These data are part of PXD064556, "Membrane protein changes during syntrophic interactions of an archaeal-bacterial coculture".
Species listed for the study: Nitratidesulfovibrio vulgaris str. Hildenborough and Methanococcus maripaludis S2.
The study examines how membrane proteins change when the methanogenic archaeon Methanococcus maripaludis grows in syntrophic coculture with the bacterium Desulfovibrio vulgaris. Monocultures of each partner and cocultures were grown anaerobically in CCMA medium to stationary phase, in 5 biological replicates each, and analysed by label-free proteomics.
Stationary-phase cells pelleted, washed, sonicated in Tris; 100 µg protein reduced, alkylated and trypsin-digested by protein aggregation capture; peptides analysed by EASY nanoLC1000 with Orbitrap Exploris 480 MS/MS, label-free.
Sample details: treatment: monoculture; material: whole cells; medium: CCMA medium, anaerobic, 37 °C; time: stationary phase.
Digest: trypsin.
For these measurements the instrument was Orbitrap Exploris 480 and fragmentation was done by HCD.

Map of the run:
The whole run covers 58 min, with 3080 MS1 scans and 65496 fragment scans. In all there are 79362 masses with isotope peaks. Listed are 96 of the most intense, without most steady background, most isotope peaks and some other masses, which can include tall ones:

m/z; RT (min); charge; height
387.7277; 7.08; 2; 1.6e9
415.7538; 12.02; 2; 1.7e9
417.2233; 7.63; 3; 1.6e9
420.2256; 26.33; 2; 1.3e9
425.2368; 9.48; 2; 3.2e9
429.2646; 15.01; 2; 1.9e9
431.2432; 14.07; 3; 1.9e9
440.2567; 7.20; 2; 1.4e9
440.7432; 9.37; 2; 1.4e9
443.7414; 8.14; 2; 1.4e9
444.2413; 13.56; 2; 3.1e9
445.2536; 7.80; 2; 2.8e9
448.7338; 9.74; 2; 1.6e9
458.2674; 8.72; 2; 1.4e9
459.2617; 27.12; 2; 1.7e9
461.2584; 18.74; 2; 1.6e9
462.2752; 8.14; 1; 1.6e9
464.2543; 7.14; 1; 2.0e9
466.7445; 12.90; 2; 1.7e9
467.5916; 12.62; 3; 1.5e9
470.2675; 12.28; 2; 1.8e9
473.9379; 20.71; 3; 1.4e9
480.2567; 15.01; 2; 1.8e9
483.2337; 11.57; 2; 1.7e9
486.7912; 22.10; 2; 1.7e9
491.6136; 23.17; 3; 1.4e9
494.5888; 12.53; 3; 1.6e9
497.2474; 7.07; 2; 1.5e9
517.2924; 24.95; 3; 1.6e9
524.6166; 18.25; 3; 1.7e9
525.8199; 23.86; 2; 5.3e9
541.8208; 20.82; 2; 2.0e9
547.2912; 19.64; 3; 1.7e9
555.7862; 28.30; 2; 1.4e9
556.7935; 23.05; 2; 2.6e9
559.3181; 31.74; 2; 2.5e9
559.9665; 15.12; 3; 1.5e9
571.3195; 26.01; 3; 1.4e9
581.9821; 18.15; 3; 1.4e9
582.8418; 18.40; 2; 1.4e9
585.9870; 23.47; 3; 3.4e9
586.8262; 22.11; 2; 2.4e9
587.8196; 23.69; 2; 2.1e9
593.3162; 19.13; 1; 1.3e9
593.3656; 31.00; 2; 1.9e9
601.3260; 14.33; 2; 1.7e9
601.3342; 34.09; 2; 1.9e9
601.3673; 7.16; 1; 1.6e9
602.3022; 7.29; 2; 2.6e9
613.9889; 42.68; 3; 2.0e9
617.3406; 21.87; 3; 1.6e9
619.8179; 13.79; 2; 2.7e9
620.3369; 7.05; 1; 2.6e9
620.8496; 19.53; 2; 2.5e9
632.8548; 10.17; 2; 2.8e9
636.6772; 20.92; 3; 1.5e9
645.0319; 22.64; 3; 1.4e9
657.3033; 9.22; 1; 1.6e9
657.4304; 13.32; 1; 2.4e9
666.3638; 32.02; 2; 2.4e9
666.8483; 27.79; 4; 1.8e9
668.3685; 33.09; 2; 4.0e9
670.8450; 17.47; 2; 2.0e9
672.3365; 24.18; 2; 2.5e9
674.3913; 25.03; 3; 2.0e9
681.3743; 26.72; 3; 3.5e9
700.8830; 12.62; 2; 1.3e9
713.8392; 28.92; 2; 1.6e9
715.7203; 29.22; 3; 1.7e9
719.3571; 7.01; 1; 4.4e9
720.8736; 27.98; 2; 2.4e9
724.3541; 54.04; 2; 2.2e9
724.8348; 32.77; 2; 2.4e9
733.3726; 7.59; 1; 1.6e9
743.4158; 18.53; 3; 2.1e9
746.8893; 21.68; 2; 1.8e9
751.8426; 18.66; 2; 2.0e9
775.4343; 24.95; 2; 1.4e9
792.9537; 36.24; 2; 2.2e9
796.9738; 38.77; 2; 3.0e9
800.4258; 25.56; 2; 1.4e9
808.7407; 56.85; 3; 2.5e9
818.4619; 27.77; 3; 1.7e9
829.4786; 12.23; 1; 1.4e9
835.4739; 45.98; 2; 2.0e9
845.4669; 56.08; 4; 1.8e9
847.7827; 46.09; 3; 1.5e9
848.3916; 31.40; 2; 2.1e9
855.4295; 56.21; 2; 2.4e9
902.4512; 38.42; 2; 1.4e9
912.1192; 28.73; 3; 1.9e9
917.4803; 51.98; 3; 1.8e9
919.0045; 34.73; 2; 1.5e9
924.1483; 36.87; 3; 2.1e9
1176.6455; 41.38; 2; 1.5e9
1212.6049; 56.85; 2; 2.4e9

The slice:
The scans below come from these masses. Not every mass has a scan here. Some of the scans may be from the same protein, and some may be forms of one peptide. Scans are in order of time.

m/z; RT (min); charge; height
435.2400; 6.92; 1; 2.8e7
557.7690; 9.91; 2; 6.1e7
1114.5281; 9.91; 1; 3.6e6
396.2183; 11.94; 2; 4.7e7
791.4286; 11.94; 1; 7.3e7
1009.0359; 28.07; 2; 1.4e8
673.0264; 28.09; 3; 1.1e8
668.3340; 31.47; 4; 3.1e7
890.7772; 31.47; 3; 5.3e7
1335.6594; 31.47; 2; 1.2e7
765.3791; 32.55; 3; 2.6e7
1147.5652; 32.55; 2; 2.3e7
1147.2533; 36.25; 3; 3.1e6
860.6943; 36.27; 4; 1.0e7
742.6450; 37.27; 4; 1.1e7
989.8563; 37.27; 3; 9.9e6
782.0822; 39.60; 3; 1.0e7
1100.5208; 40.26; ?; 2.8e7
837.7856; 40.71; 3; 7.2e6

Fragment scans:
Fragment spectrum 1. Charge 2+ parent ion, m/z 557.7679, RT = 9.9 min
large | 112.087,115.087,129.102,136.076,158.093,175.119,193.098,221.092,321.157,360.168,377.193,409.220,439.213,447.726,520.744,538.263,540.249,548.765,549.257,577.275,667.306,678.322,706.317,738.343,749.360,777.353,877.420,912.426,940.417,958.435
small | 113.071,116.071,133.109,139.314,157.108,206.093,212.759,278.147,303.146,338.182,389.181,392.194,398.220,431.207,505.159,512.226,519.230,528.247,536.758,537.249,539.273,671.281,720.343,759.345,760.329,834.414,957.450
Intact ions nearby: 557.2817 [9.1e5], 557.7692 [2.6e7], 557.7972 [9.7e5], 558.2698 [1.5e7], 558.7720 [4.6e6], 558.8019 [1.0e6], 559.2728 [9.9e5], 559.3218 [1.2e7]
Proposed sequence: GYRAEEAYR [99%]
Protein: DNA-directed RNA polymerase subunit beta (rpoB1, Q6LXI9)
Ion assignments: {"immonium R-NH3": 112.087, "immonium Y": 136.076, "y1-H2O": 157.108, "y1-NH3": 158.093, "y1": 175.119, "a2": 193.098, "b2": 221.092, "y2-NH3": 321.157, "y2": 338.182, "b3-NH3": 360.168, "b3": 377.193, "b7++": 389.181, "y3-NH3": 392.194, "y3": 409.220, "b4-NH3": 431.207, "y7-NH3++": 439.213, "y7++": 447.726, "y8-NH3++": 520.744, "y4": 538.263, "parent-H2O++": 548.765, "parent-NH3++": 549.257, "b5": 577.275, "y5": 667.306, "a6": 678.322, "b6": 706.317, "y6": 738.343, "a7": 749.360, "b7-H2O": 759.345, "b7-NH3": 760.329, "b7": 777.353, "y7-NH3": 877.420, "a8": 912.426, "b8": 940.417}

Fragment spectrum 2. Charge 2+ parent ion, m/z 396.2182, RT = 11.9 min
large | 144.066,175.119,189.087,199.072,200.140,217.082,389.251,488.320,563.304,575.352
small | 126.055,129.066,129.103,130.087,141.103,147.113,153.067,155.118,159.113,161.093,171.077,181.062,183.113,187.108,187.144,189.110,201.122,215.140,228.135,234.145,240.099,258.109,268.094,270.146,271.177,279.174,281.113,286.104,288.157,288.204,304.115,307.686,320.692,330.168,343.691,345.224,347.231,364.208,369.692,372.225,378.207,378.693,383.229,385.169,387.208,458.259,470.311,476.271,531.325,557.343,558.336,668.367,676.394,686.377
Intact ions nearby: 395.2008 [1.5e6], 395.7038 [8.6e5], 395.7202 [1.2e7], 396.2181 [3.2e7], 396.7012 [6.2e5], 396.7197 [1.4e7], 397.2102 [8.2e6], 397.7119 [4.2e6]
Proposed sequence: DTSVTIR [99%]
Protein: DNA-directed RNA polymerase subunit beta (rpoB1, Q6LXI9)
Ion assignments: {"int(SV-CO)": 159.113, "y1": 175.119, "int(VT-H2O)": 183.113, "int(SV)": 187.108, "int(TI-CO)": 187.144, "a2": 189.087, "b2-H2O": 199.072, "int(VT)": 201.122, "int(TI)": 215.140, "b2": 217.082, "int(TSV-H2O)": 270.146, "y2-NH3": 271.177, "y5-H2O++": 279.174, "b3-H2O": 286.104, "int(TSV)": 288.157, "y2": 288.204, "b3": 304.115, "y3-NH3": 372.225, "b4-H2O": 385.169, "parent-H2O++": 387.208, "y3": 389.251, "y4-H2O": 470.311, "y4": 488.320, "y5-H2O": 557.343, "y5": 575.352, "y6": 676.394}

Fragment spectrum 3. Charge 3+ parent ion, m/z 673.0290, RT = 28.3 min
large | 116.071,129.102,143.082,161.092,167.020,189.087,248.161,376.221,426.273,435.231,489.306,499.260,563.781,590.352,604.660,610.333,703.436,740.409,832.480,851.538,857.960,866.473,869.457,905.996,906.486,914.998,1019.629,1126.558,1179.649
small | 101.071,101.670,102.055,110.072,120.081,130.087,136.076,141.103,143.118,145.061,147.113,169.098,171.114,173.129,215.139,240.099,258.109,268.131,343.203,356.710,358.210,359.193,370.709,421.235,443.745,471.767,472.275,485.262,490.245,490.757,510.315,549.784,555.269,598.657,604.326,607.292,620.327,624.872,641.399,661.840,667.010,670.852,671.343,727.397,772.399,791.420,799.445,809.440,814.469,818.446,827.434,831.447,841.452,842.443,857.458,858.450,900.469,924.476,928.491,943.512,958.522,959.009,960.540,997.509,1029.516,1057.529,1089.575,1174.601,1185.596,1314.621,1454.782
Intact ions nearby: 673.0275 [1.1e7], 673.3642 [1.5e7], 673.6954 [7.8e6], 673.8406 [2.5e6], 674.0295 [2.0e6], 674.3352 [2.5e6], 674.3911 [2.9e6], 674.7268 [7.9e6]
Proposed sequence: TSPPRFLEEQEITLQTK [99%]
Protein: DNA-directed RNA polymerase subunit beta (rpoB1, Q6LXI9)
Ion assignments: {"immonium Q": 101.071, "immonium E": 102.055, "y2-NH3++": 116.071, "immonium F": 120.081, "y1-H2O": 129.102, "y1-NH3": 130.087, "y1": 147.113, "a2": 161.092, "b2": 189.087, "int(IT)": 215.139, "int(EQ-H2O)": 240.099, "y2": 248.161, "int(EQ)": 258.109, "b3-H2O": 268.131, "y3-H2O": 358.210, "y3-NH3": 359.193, "y3": 376.221, "y8-H2O++": 471.767, "y4-NH3": 472.275, "y4": 489.306, "y5": 590.352, "y15+++": 610.333, "y6": 703.436, "int(PPRFLE)": 740.409, "int(PRFLEE)": 772.399, "b7": 799.445, "y13-NH3++": 809.440, "y7-H2O": 814.469, "y7": 832.480, "y14-H2O++": 857.458, "y14-NH3++": 857.960, "y14++": 866.473, "y15-H2O++": 905.996, "y15-NH3++": 906.486, "y15++": 914.998, "b8": 928.491, "y8-NH3": 943.512, "y16++": 958.522, "y8": 960.540, "b9": 1057.529, "y9": 1089.575, "b10": 1185.596, "b11": 1314.621}

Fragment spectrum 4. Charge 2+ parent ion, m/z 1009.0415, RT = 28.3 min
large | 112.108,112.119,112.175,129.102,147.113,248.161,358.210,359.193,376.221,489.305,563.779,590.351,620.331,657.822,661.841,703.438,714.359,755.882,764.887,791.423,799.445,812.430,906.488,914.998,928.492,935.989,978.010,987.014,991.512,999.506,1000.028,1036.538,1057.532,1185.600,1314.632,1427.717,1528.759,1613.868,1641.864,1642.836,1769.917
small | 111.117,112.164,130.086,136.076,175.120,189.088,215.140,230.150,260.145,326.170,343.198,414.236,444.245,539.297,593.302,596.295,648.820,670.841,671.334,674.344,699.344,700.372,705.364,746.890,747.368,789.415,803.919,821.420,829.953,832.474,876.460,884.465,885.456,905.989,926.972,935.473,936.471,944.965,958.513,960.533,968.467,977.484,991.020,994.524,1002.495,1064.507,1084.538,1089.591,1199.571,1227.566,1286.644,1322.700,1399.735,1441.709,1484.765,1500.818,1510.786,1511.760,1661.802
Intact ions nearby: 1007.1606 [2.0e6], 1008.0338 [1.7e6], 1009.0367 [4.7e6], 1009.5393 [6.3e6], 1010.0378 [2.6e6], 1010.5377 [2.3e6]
The same neutral mass as scan 3, at another charge and at about the same time. The peaks in common include that scan's y4, y5, y6, y7, y8, y9, y15++ and y16++.
Proposed sequence: TSPPRFLEEQEITLQTK [99%]
Protein: DNA-directed RNA polymerase subunit beta (rpoB1, Q6LXI9)
Ion assignments: {"y1-H2O": 129.102, "y1-NH3": 130.086, "y1": 147.113, "b2": 189.088, "int(IT)": 215.140, "y2-H2O": 230.150, "y2": 248.161, "int(TLQ)": 343.198, "y3-H2O": 358.210, "y3-NH3": 359.193, "y3": 376.221, "int(TLQT)": 444.245, "y4": 489.305, "b5": 539.297, "y5": 590.351, "b10++": 593.302, "b11-H2O++": 648.820, "b11++": 657.822, "y6": 703.438, "b12-H2O++": 705.364, "b12++": 714.359, "b13-H2O++": 755.882, "b13++": 764.887, "b7": 799.445, "b14-H2O++": 812.430, "b14++": 821.420, "y7": 832.474, "b15-H2O++": 876.460, "b15++": 885.456, "y15-H2O++": 905.989, "y15-NH3++": 906.488, "y15++": 914.998, "b16-H2O++": 926.972, "b8": 928.492, "b16++": 935.989, "y16++": 958.513, "y8": 960.533, "parent-H2O++": 1000.028, "b9": 1057.532, "y9": 1089.591, "b10": 1185.600, "a11": 1286.644, "b11": 1314.632, "a12": 1399.735, "b12": 1427.717, "b13-NH3": 1511.760, "b13": 1528.759, "a14": 1613.868, "b14": 1641.864, "b15": 1769.917}

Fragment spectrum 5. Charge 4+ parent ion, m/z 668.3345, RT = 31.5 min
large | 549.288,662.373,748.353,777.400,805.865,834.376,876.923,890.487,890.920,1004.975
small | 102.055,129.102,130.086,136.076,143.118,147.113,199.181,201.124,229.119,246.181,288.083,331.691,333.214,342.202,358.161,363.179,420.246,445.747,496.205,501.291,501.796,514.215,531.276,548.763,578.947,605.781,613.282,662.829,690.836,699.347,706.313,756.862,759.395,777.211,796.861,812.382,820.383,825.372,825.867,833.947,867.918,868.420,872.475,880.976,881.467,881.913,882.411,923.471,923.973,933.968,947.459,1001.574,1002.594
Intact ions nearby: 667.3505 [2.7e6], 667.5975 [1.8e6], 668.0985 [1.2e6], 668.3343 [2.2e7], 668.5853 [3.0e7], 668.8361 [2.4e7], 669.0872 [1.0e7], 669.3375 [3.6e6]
Proposed sequence: GYRAEEAYRNLGDDGLIDLESSVK [99%]
Protein: DNA-directed RNA polymerase subunit beta (rpoB1, Q6LXI9)
Ion assignments: {"immonium E": 102.055, "y1-H2O": 129.102, "y1-NH3": 130.086, "immonium Y": 136.076, "y1": 147.113, "int(ID-CO)": 201.124, "int(ID)": 229.119, "y2": 246.181, "int(GDD)": 288.083, "y6++": 331.691, "y3": 333.214, "int(LID)": 342.202, "int(DLE)": 358.161, "y4": 420.246, "y8++": 445.747, "y5-H2O": 531.276, "b9++": 548.763, "y5": 549.288, "b10++": 605.781, "y6": 662.373, "b12++": 690.836, "b6": 706.313, "b13++": 748.353, "y7-H2O": 759.395, "y7": 777.400, "b14-H2O++": 796.861, "b14++": 805.865, "b15-H2O++": 825.372, "b15-NH3++": 825.867, "b15++": 834.376, "y8-H2O": 872.475, "b16-H2O++": 881.913, "b16-NH3++": 882.411, "y8": 890.487, "b16++": 890.920, "b17++": 947.459, "b18++": 1004.975}

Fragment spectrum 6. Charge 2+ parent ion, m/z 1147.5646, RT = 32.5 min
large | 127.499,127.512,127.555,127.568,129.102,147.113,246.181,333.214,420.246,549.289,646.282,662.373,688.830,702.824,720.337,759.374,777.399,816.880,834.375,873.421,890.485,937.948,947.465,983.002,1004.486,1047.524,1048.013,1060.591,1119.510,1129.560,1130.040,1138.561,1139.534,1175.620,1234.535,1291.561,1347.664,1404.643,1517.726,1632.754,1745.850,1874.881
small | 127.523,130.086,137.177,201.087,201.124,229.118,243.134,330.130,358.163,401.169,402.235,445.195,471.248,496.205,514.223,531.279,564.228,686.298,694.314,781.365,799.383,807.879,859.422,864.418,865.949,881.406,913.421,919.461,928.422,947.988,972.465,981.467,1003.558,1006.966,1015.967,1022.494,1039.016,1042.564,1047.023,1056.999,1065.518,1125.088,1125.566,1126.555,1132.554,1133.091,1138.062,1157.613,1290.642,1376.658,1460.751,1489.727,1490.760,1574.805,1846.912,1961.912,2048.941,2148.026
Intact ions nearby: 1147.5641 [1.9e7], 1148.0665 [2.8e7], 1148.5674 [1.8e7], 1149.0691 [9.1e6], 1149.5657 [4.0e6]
Compared with scan 5, the neutral mass is about 376.19 Da lighter. The peaks in common include that scan's y1, y2, y3, y4, y5, y6, y7 and y8. Moved by the same mass, divided by the ion's charge: that scan's b15++ to 646.282 (b12++ here), b16++ to 702.824 (b13++ here), b18++ to 816.880 (b15++ here).
Proposed sequence: AEEAYRNLGDDGLIDLESSVK [99%]
Protein: DNA-directed RNA polymerase subunit beta (rpoB1, Q6LXI9)
Ion assignments: {"y1-H2O": 129.102, "y1-NH3": 130.086, "y1": 147.113, "b2": 201.087, "int(ID-CO)": 201.124, "int(ID)": 229.118, "int(LE)": 243.134, "y2": 246.181, "b3": 330.130, "y3": 333.214, "int(DLE)": 358.163, "b4": 401.169, "y4-H2O": 402.235, "y4": 420.246, "int(DLES)": 445.195, "int(IDLE)": 471.248, "y5-H2O": 531.279, "y5": 549.289, "b5": 564.228, "b12++": 646.282, "y6": 662.373, "b13-NH3++": 694.314, "b13++": 702.824, "b6": 720.337, "y7": 777.399, "b15-H2O++": 807.879, "b15++": 816.880, "b7": 834.375, "b16-H2O++": 864.418, "y16++": 865.949, "b16++": 873.421, "y8": 890.485, "a8": 919.461, "b17++": 937.948, "b8": 947.465, "b18++": 981.467, "y18++": 983.002, "b9": 1004.486, "b19-H2O++": 1015.967, "y19-NH3++": 1039.016, "y19++": 1047.524, "y10": 1060.591, "b10": 1119.510, "parent-H2O++": 1138.561, "y11-H2O": 1157.613, "y11": 1175.620, "b11": 1234.535, "y12": 1290.642, "b12": 1291.561, "y13": 1347.664, "b13": 1404.643, "y14": 1460.751, "a14": 1489.727, "b14": 1517.726, "y15": 1574.805, "b15": 1632.754, "b16": 1745.850, "b17": 1874.881, "b18": 1961.912, "b19": 2048.941, "b20": 2148.026}

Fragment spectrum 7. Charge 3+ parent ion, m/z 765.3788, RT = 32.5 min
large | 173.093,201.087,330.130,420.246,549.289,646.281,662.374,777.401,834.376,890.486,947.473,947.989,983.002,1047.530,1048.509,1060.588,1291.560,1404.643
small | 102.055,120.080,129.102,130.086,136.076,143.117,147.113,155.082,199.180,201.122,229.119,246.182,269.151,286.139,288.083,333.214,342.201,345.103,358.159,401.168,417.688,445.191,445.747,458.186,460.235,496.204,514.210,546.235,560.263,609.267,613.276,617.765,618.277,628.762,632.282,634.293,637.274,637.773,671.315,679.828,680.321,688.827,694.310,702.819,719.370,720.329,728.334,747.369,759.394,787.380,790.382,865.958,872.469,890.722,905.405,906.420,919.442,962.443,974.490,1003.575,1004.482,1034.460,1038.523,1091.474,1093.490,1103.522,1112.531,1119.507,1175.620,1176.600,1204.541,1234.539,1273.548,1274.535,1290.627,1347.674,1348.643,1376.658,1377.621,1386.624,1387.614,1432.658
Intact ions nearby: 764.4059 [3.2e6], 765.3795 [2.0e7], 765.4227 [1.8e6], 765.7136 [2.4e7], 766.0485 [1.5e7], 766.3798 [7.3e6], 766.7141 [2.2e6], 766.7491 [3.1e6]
The same neutral mass as scan 6, at another charge and at about the same time. The peaks in common include scan 6's y7, y8, y10, y11, y13, y16++, y18++ and y19++.
Proposed sequence: AEEAYRNLGDDGLIDLESSVK [99%]
Protein: DNA-directed RNA polymerase subunit beta (rpoB1, Q6LXI9)
Ion assignments: {"immonium E": 102.055, "y1-H2O": 129.102, "y1-NH3": 130.086, "immonium Y": 136.076, "y1": 147.113, "a2": 173.093, "b2": 201.087, "int(ID-CO)": 201.122, "int(ID)": 229.119, "y2": 246.182, "int(LGD)": 286.139, "int(GDD)": 288.083, "b3": 330.130, "y3": 333.214, "int(LID)": 342.201, "int(GDDG)": 345.103, "int(DLE)": 358.159, "b4": 401.168, "b7++": 417.688, "y4": 420.246, "int(DLES)": 445.191, "y8++": 445.747, "y5": 549.289, "b10++": 560.263, "b11++": 617.765, "b12-H2O++": 637.274, "b12-NH3++": 637.773, "b12++": 646.281, "y6": 662.374, "b13-NH3++": 694.310, "b13++": 702.819, "b6": 720.329, "y7-H2O": 759.394, "y7": 777.401, "b7": 834.376, "y16++": 865.958, "y8-H2O": 872.469, "y8": 890.486, "y18-NH3++": 974.490, "y18++": 983.002, "y9": 1003.575, "b9": 1004.482, "y19-H2O++": 1038.523, "y19++": 1047.530, "y10": 1060.588, "y20-NH3++": 1103.522, "b10": 1119.507, "y11": 1175.620, "b11": 1234.539, "b12-H2O": 1273.548, "b12-NH3": 1274.535, "b12": 1291.560, "y13": 1347.674, "b13-H2O": 1386.624, "b13-NH3": 1387.614, "b13": 1404.643}

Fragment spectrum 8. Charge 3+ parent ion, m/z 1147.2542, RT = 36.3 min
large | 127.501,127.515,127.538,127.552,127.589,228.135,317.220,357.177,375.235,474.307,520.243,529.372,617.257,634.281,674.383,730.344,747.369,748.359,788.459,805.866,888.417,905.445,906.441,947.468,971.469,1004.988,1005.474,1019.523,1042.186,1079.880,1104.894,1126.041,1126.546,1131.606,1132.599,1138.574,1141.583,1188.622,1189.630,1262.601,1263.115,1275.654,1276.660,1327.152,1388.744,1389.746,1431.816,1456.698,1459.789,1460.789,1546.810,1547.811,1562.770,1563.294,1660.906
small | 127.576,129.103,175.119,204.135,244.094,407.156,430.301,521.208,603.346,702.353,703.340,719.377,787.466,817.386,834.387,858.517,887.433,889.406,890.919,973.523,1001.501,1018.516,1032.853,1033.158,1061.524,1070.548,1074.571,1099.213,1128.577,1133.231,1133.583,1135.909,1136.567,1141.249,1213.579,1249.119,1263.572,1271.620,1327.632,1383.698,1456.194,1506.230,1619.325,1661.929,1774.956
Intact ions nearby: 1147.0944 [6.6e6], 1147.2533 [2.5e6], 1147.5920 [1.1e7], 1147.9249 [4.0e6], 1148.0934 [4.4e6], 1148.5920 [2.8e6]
Relative to scan 5, this peptide measures about 769.43 Da heavier. Shared peaks include scan 5's b13++, b14++, b15++, b16++, b17++ and b18++. Moved by the same mass: scan 5's y6 to 1431.816 (y14 here), y7 to 1546.810 (y15 here).
Proposed sequence: GYRAEEAYRNLGDDGLIDLESSVKSGDVILGK [90%]
Protein: DNA-directed RNA polymerase subunit beta (rpoB1, Q6LXI9)
Ion assignments: {"y1-H2O": 129.103, "y2": 204.135, "y3": 317.220, "y4": 430.301, "y5": 529.372, "b13++": 748.359, "y8": 788.459, "b14++": 805.866, "b15++": 834.387, "b16++": 890.919, "b17++": 947.468, "b18++": 1004.988, "b19++": 1061.524, "b20++": 1126.041, "b20++ 13C": 1126.546, "parent-H2O+++": 1141.249, "parent-NH3+++": 1141.583, "b23++": 1262.601, "y14": 1431.816, "b27++": 1456.194, "b27++ 13C": 1456.698, "y15": 1546.810}

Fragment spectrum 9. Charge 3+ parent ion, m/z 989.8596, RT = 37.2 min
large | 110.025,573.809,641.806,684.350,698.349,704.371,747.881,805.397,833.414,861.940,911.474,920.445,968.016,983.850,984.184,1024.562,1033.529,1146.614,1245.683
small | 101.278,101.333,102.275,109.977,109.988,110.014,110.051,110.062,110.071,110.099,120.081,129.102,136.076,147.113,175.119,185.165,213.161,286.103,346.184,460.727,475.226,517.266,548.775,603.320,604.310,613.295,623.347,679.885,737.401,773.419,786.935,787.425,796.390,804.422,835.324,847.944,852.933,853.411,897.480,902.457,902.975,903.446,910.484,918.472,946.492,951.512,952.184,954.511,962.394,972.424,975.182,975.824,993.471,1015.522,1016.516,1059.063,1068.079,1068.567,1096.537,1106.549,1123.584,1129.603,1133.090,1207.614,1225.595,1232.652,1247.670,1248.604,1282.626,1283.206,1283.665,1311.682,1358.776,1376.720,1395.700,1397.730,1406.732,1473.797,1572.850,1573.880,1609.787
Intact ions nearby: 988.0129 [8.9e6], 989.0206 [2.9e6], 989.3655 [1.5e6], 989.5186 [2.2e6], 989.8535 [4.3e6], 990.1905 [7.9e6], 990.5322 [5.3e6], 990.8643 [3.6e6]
Proposed sequence: DTSVTIRHGEEGIVDLVILSETKEGNR [99%]
Protein: DNA-directed RNA polymerase subunit beta (rpoB1, Q6LXI9)
Ion assignments: {"immonium H": 110.071, "y1": 175.119, "int(IV-CO)": 185.165, "int(IV)": 213.161, "b3-H2O": 286.103, "y3": 346.184, "y8++": 460.727, "y4": 475.226, "y9++": 517.266, "b10++": 548.775, "y10++": 573.809, "y5": 603.320, "b11++": 613.295, "y11++": 623.347, "b12++": 641.806, "y12++": 679.885, "b13++": 698.349, "y6": 704.371, "y13++": 737.401, "b14++": 747.881, "b7": 773.419, "y14++": 786.935, "b15-H2O++": 796.390, "b15++": 805.397, "y7": 833.414, "b16-H2O++": 852.933, "b16++": 861.940, "b17-H2O++": 902.457, "b8": 910.484, "b17++": 911.474, "y8": 920.445, "y26+++": 951.512, "b18++": 968.016, "parent-H2O+++": 983.850, "parent-NH3+++": 984.184, "y9-H2O": 1015.522, "y9-NH3": 1016.516, "b19++": 1024.562, "y9": 1033.529, "b20-H2O++": 1059.063, "b20++": 1068.079, "b10": 1096.537, "b21-H2O++": 1123.584, "y10-NH3": 1129.603, "y10": 1146.614, "b11": 1225.595, "y22++": 1232.652, "y11": 1245.683, "y23++": 1283.206, "b24++": 1311.682, "y12": 1358.776, "b13": 1395.700, "y13": 1473.797, "y14": 1572.850, "b15": 1609.787}

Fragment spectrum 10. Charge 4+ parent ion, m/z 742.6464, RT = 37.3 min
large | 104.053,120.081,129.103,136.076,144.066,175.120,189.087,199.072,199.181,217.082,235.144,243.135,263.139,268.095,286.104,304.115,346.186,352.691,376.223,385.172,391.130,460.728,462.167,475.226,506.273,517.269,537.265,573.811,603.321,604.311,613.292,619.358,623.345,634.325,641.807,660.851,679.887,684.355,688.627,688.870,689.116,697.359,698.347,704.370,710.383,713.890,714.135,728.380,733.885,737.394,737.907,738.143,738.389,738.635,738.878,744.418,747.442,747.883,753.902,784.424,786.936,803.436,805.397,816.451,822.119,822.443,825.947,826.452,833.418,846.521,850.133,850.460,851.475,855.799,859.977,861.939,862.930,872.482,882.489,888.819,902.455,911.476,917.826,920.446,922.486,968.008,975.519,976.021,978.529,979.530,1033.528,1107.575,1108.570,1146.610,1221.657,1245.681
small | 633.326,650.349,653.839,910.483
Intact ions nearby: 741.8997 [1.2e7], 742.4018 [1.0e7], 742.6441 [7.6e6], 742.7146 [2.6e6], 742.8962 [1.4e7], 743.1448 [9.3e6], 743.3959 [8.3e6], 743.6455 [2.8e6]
Same neutral mass as scan 9, at another charge and at about the same time. Recurring here: that scan's y9++, y10, y10++, y11, y11++, y12++, y13++ and y14++.
Proposed sequence: DTSVTIRHGEEGIVDLVILSETKEGNR [99%]
Protein: DNA-directed RNA polymerase subunit beta (rpoB1, Q6LXI9)
Ion assignments: {"y1": 175.120, "a2": 189.087, "b2-H2O": 199.072, "b2": 217.082, "b3-H2O": 286.104, "b3": 304.115, "y3": 346.186, "y6++": 352.691, "b4-H2O": 385.172, "y8++": 460.728, "y4": 475.226, "y9++": 517.269, "b15+++": 537.265, "y10++": 573.811, "y5": 603.321, "b11++": 613.292, "y11++": 623.345, "b12++": 641.807, "y12++": 679.887, "y25++++": 688.627, "b13++": 698.347, "y6": 704.370, "y26++++": 713.890, "y26++++ 13C": 714.135, "y13++": 737.394, "parent-H2O++++": 738.143, "parent-NH3++++": 738.389, "parent-NH3++++ 13C": 738.635, "b14-H2O++": 738.878, "b14++": 747.883, "y21+++": 784.424, "y14++": 786.936, "b15++": 805.397, "y22+++": 822.119, "y7": 833.418, "y23+++": 855.799, "b16++": 861.939, "y24+++": 888.819, "b17-H2O++": 902.455, "b8": 910.483, "b17++": 911.476, "y25+++": 917.826, "y8": 920.446, "b18++": 968.008, "y9": 1033.528, "y10": 1146.610, "y11": 1245.681}
Probably mixed in: YVIEGALSIKDQF [z=2] - b2 263.139, b3 376.223, b6 633.326, y5 650.349, y9 978.529, y10 1107.575

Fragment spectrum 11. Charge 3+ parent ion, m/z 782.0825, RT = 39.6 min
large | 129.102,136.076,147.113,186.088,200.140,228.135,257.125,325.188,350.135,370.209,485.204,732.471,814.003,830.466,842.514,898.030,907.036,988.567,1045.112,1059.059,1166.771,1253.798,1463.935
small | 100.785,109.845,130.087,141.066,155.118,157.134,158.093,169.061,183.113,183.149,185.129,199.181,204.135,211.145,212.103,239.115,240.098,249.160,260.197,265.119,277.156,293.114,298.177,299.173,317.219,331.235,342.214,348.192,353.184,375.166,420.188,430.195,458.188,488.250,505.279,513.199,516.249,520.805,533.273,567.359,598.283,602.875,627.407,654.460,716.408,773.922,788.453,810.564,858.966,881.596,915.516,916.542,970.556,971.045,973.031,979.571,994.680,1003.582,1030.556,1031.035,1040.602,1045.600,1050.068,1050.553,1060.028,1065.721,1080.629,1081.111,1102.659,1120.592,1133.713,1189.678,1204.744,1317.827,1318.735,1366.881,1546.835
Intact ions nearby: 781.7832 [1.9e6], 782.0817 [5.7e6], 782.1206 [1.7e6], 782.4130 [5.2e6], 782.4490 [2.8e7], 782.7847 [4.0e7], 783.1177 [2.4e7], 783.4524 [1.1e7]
Against scan 8, this peptide measures about 1095.52 Da lighter. Shared peaks include that scan's y2, y3, y8 and y15.
Proposed sequence: NLGDDGLIDLESSVKSGDVILGK [99%]
Protein: DNA-directed RNA polymerase subunit beta (rpoB1, Q6LXI9)
Ion assignments: {"y1-H2O": 129.102, "y1-NH3": 130.087, "y1": 147.113, "a2": 200.140, "y2": 204.135, "b2": 228.135, "y3": 317.219, "y14++": 716.408, "y15++": 773.922, "y8": 788.453, "y16++": 830.466, "y18++": 915.516, "y9": 916.542, "y19++": 973.031, "y21++": 1059.059, "y11": 1102.659, "y12": 1189.678, "y13": 1318.735, "y15": 1546.835}
Probably mixed in: ANALYEGYPLSTALARPLIAIK [z=3] - b2 186.088, b3 257.125, y2 260.197, y3 331.235, b4 370.209, b5 533.273, y6 654.460, y8 881.596, y9 994.680, y10 1065.721, y11 1166.771, y12 1253.798, y13 1366.881, y14 1463.935

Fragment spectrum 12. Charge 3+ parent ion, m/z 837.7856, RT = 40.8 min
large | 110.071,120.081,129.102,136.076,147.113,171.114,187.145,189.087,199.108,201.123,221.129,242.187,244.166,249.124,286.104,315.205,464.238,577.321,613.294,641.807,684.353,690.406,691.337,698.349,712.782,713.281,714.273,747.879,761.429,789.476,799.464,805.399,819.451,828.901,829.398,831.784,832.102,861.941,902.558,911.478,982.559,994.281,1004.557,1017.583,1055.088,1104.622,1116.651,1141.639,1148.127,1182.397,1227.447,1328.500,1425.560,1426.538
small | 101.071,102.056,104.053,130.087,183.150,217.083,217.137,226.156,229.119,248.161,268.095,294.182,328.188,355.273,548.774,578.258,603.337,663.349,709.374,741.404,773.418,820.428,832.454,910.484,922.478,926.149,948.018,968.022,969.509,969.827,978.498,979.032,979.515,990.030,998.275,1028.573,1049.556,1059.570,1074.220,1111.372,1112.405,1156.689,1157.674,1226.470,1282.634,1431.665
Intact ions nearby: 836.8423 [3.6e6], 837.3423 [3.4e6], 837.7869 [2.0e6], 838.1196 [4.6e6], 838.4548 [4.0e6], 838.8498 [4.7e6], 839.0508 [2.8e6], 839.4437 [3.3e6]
Compared with scan 10, this peptide measures about 456.22 Da lighter. The peaks in common include scan 10's b11++, b12++, b13++, b14++, b15++, b16++, b17++ and b18++. Shifted by that mass: that scan's y11 to 789.476 (y7 here).
Proposed sequence: DTSVTIRHGEEGIVDLVILSETK [99%]
Protein: DNA-directed RNA polymerase subunit beta (rpoB1, Q6LXI9)
Ion assignments: {"immonium E": 102.056, "immonium H": 110.071, "y1-H2O": 129.102, "y1-NH3": 130.087, "y1": 147.113, "a2": 189.087, "b2": 217.083, "y2": 248.161, "b3-H2O": 286.104, "int(IVD)": 328.188, "y4": 464.238, "b10++": 548.774, "y5": 577.321, "b11++": 613.294, "b12++": 641.807, "y6": 690.406, "b13++": 698.349, "b14++": 747.879, "b7": 773.418, "y7": 789.476, "b15++": 805.399, "parent-H2O+++": 831.784, "parent-NH3+++": 832.102, "b16++": 861.941, "y8": 902.558, "b8": 910.484, "b17++": 911.478, "y17++": 948.018, "b18++": 968.022, "y18++": 1004.557, "y9": 1017.583, "y19++": 1055.088, "b20-NH3++": 1059.570, "y20++": 1104.622, "y10": 1116.651, "y21++": 1148.127}

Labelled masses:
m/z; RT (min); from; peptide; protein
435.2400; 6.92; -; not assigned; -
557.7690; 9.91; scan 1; GYRAEEAYR; rpoB1
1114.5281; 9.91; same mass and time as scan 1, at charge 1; GYRAEEAYR; rpoB1
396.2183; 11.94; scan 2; DTSVTIR; rpoB1
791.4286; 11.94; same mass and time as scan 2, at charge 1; DTSVTIR; rpoB1
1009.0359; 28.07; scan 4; TSPPRFLEEQEITLQTK; rpoB1
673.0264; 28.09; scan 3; TSPPRFLEEQEITLQTK; rpoB1
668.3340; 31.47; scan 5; GYRAEEAYRNLGDDGLIDLESSVK; rpoB1
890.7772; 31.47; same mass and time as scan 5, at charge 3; GYRAEEAYRNLGDDGLIDLESSVK; rpoB1
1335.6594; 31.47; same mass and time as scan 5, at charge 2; GYRAEEAYRNLGDDGLIDLESSVK; rpoB1
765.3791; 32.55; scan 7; AEEAYRNLGDDGLIDLESSVK; rpoB1
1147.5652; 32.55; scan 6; AEEAYRNLGDDGLIDLESSVK; rpoB1
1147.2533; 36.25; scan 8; GYRAEEAYRNLGDDGLIDLESSVKSGDVILGK; rpoB1
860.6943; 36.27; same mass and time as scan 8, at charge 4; GYRAEEAYRNLGDDGLIDLESSVKSGDVILGK; rpoB1
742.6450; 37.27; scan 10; DTSVTIRHGEEGIVDLVILSETKEGNR; rpoB1
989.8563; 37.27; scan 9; DTSVTIRHGEEGIVDLVILSETKEGNR; rpoB1
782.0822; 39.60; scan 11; NLGDDGLIDLESSVKSGDVILGK; rpoB1
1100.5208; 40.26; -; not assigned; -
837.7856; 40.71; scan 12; DTSVTIRHGEEGIVDLVILSETK; rpoB1

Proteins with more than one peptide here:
- Scans 1, 2, 3, 4, 5, 6, 7, 8, 9, 10, 11 and 12: 9 peptides of DNA-directed RNA polymerase subunit beta (rpoB1, Q6LXI9). These scans cover residues 267-315 and 320-346 of its 611 residues.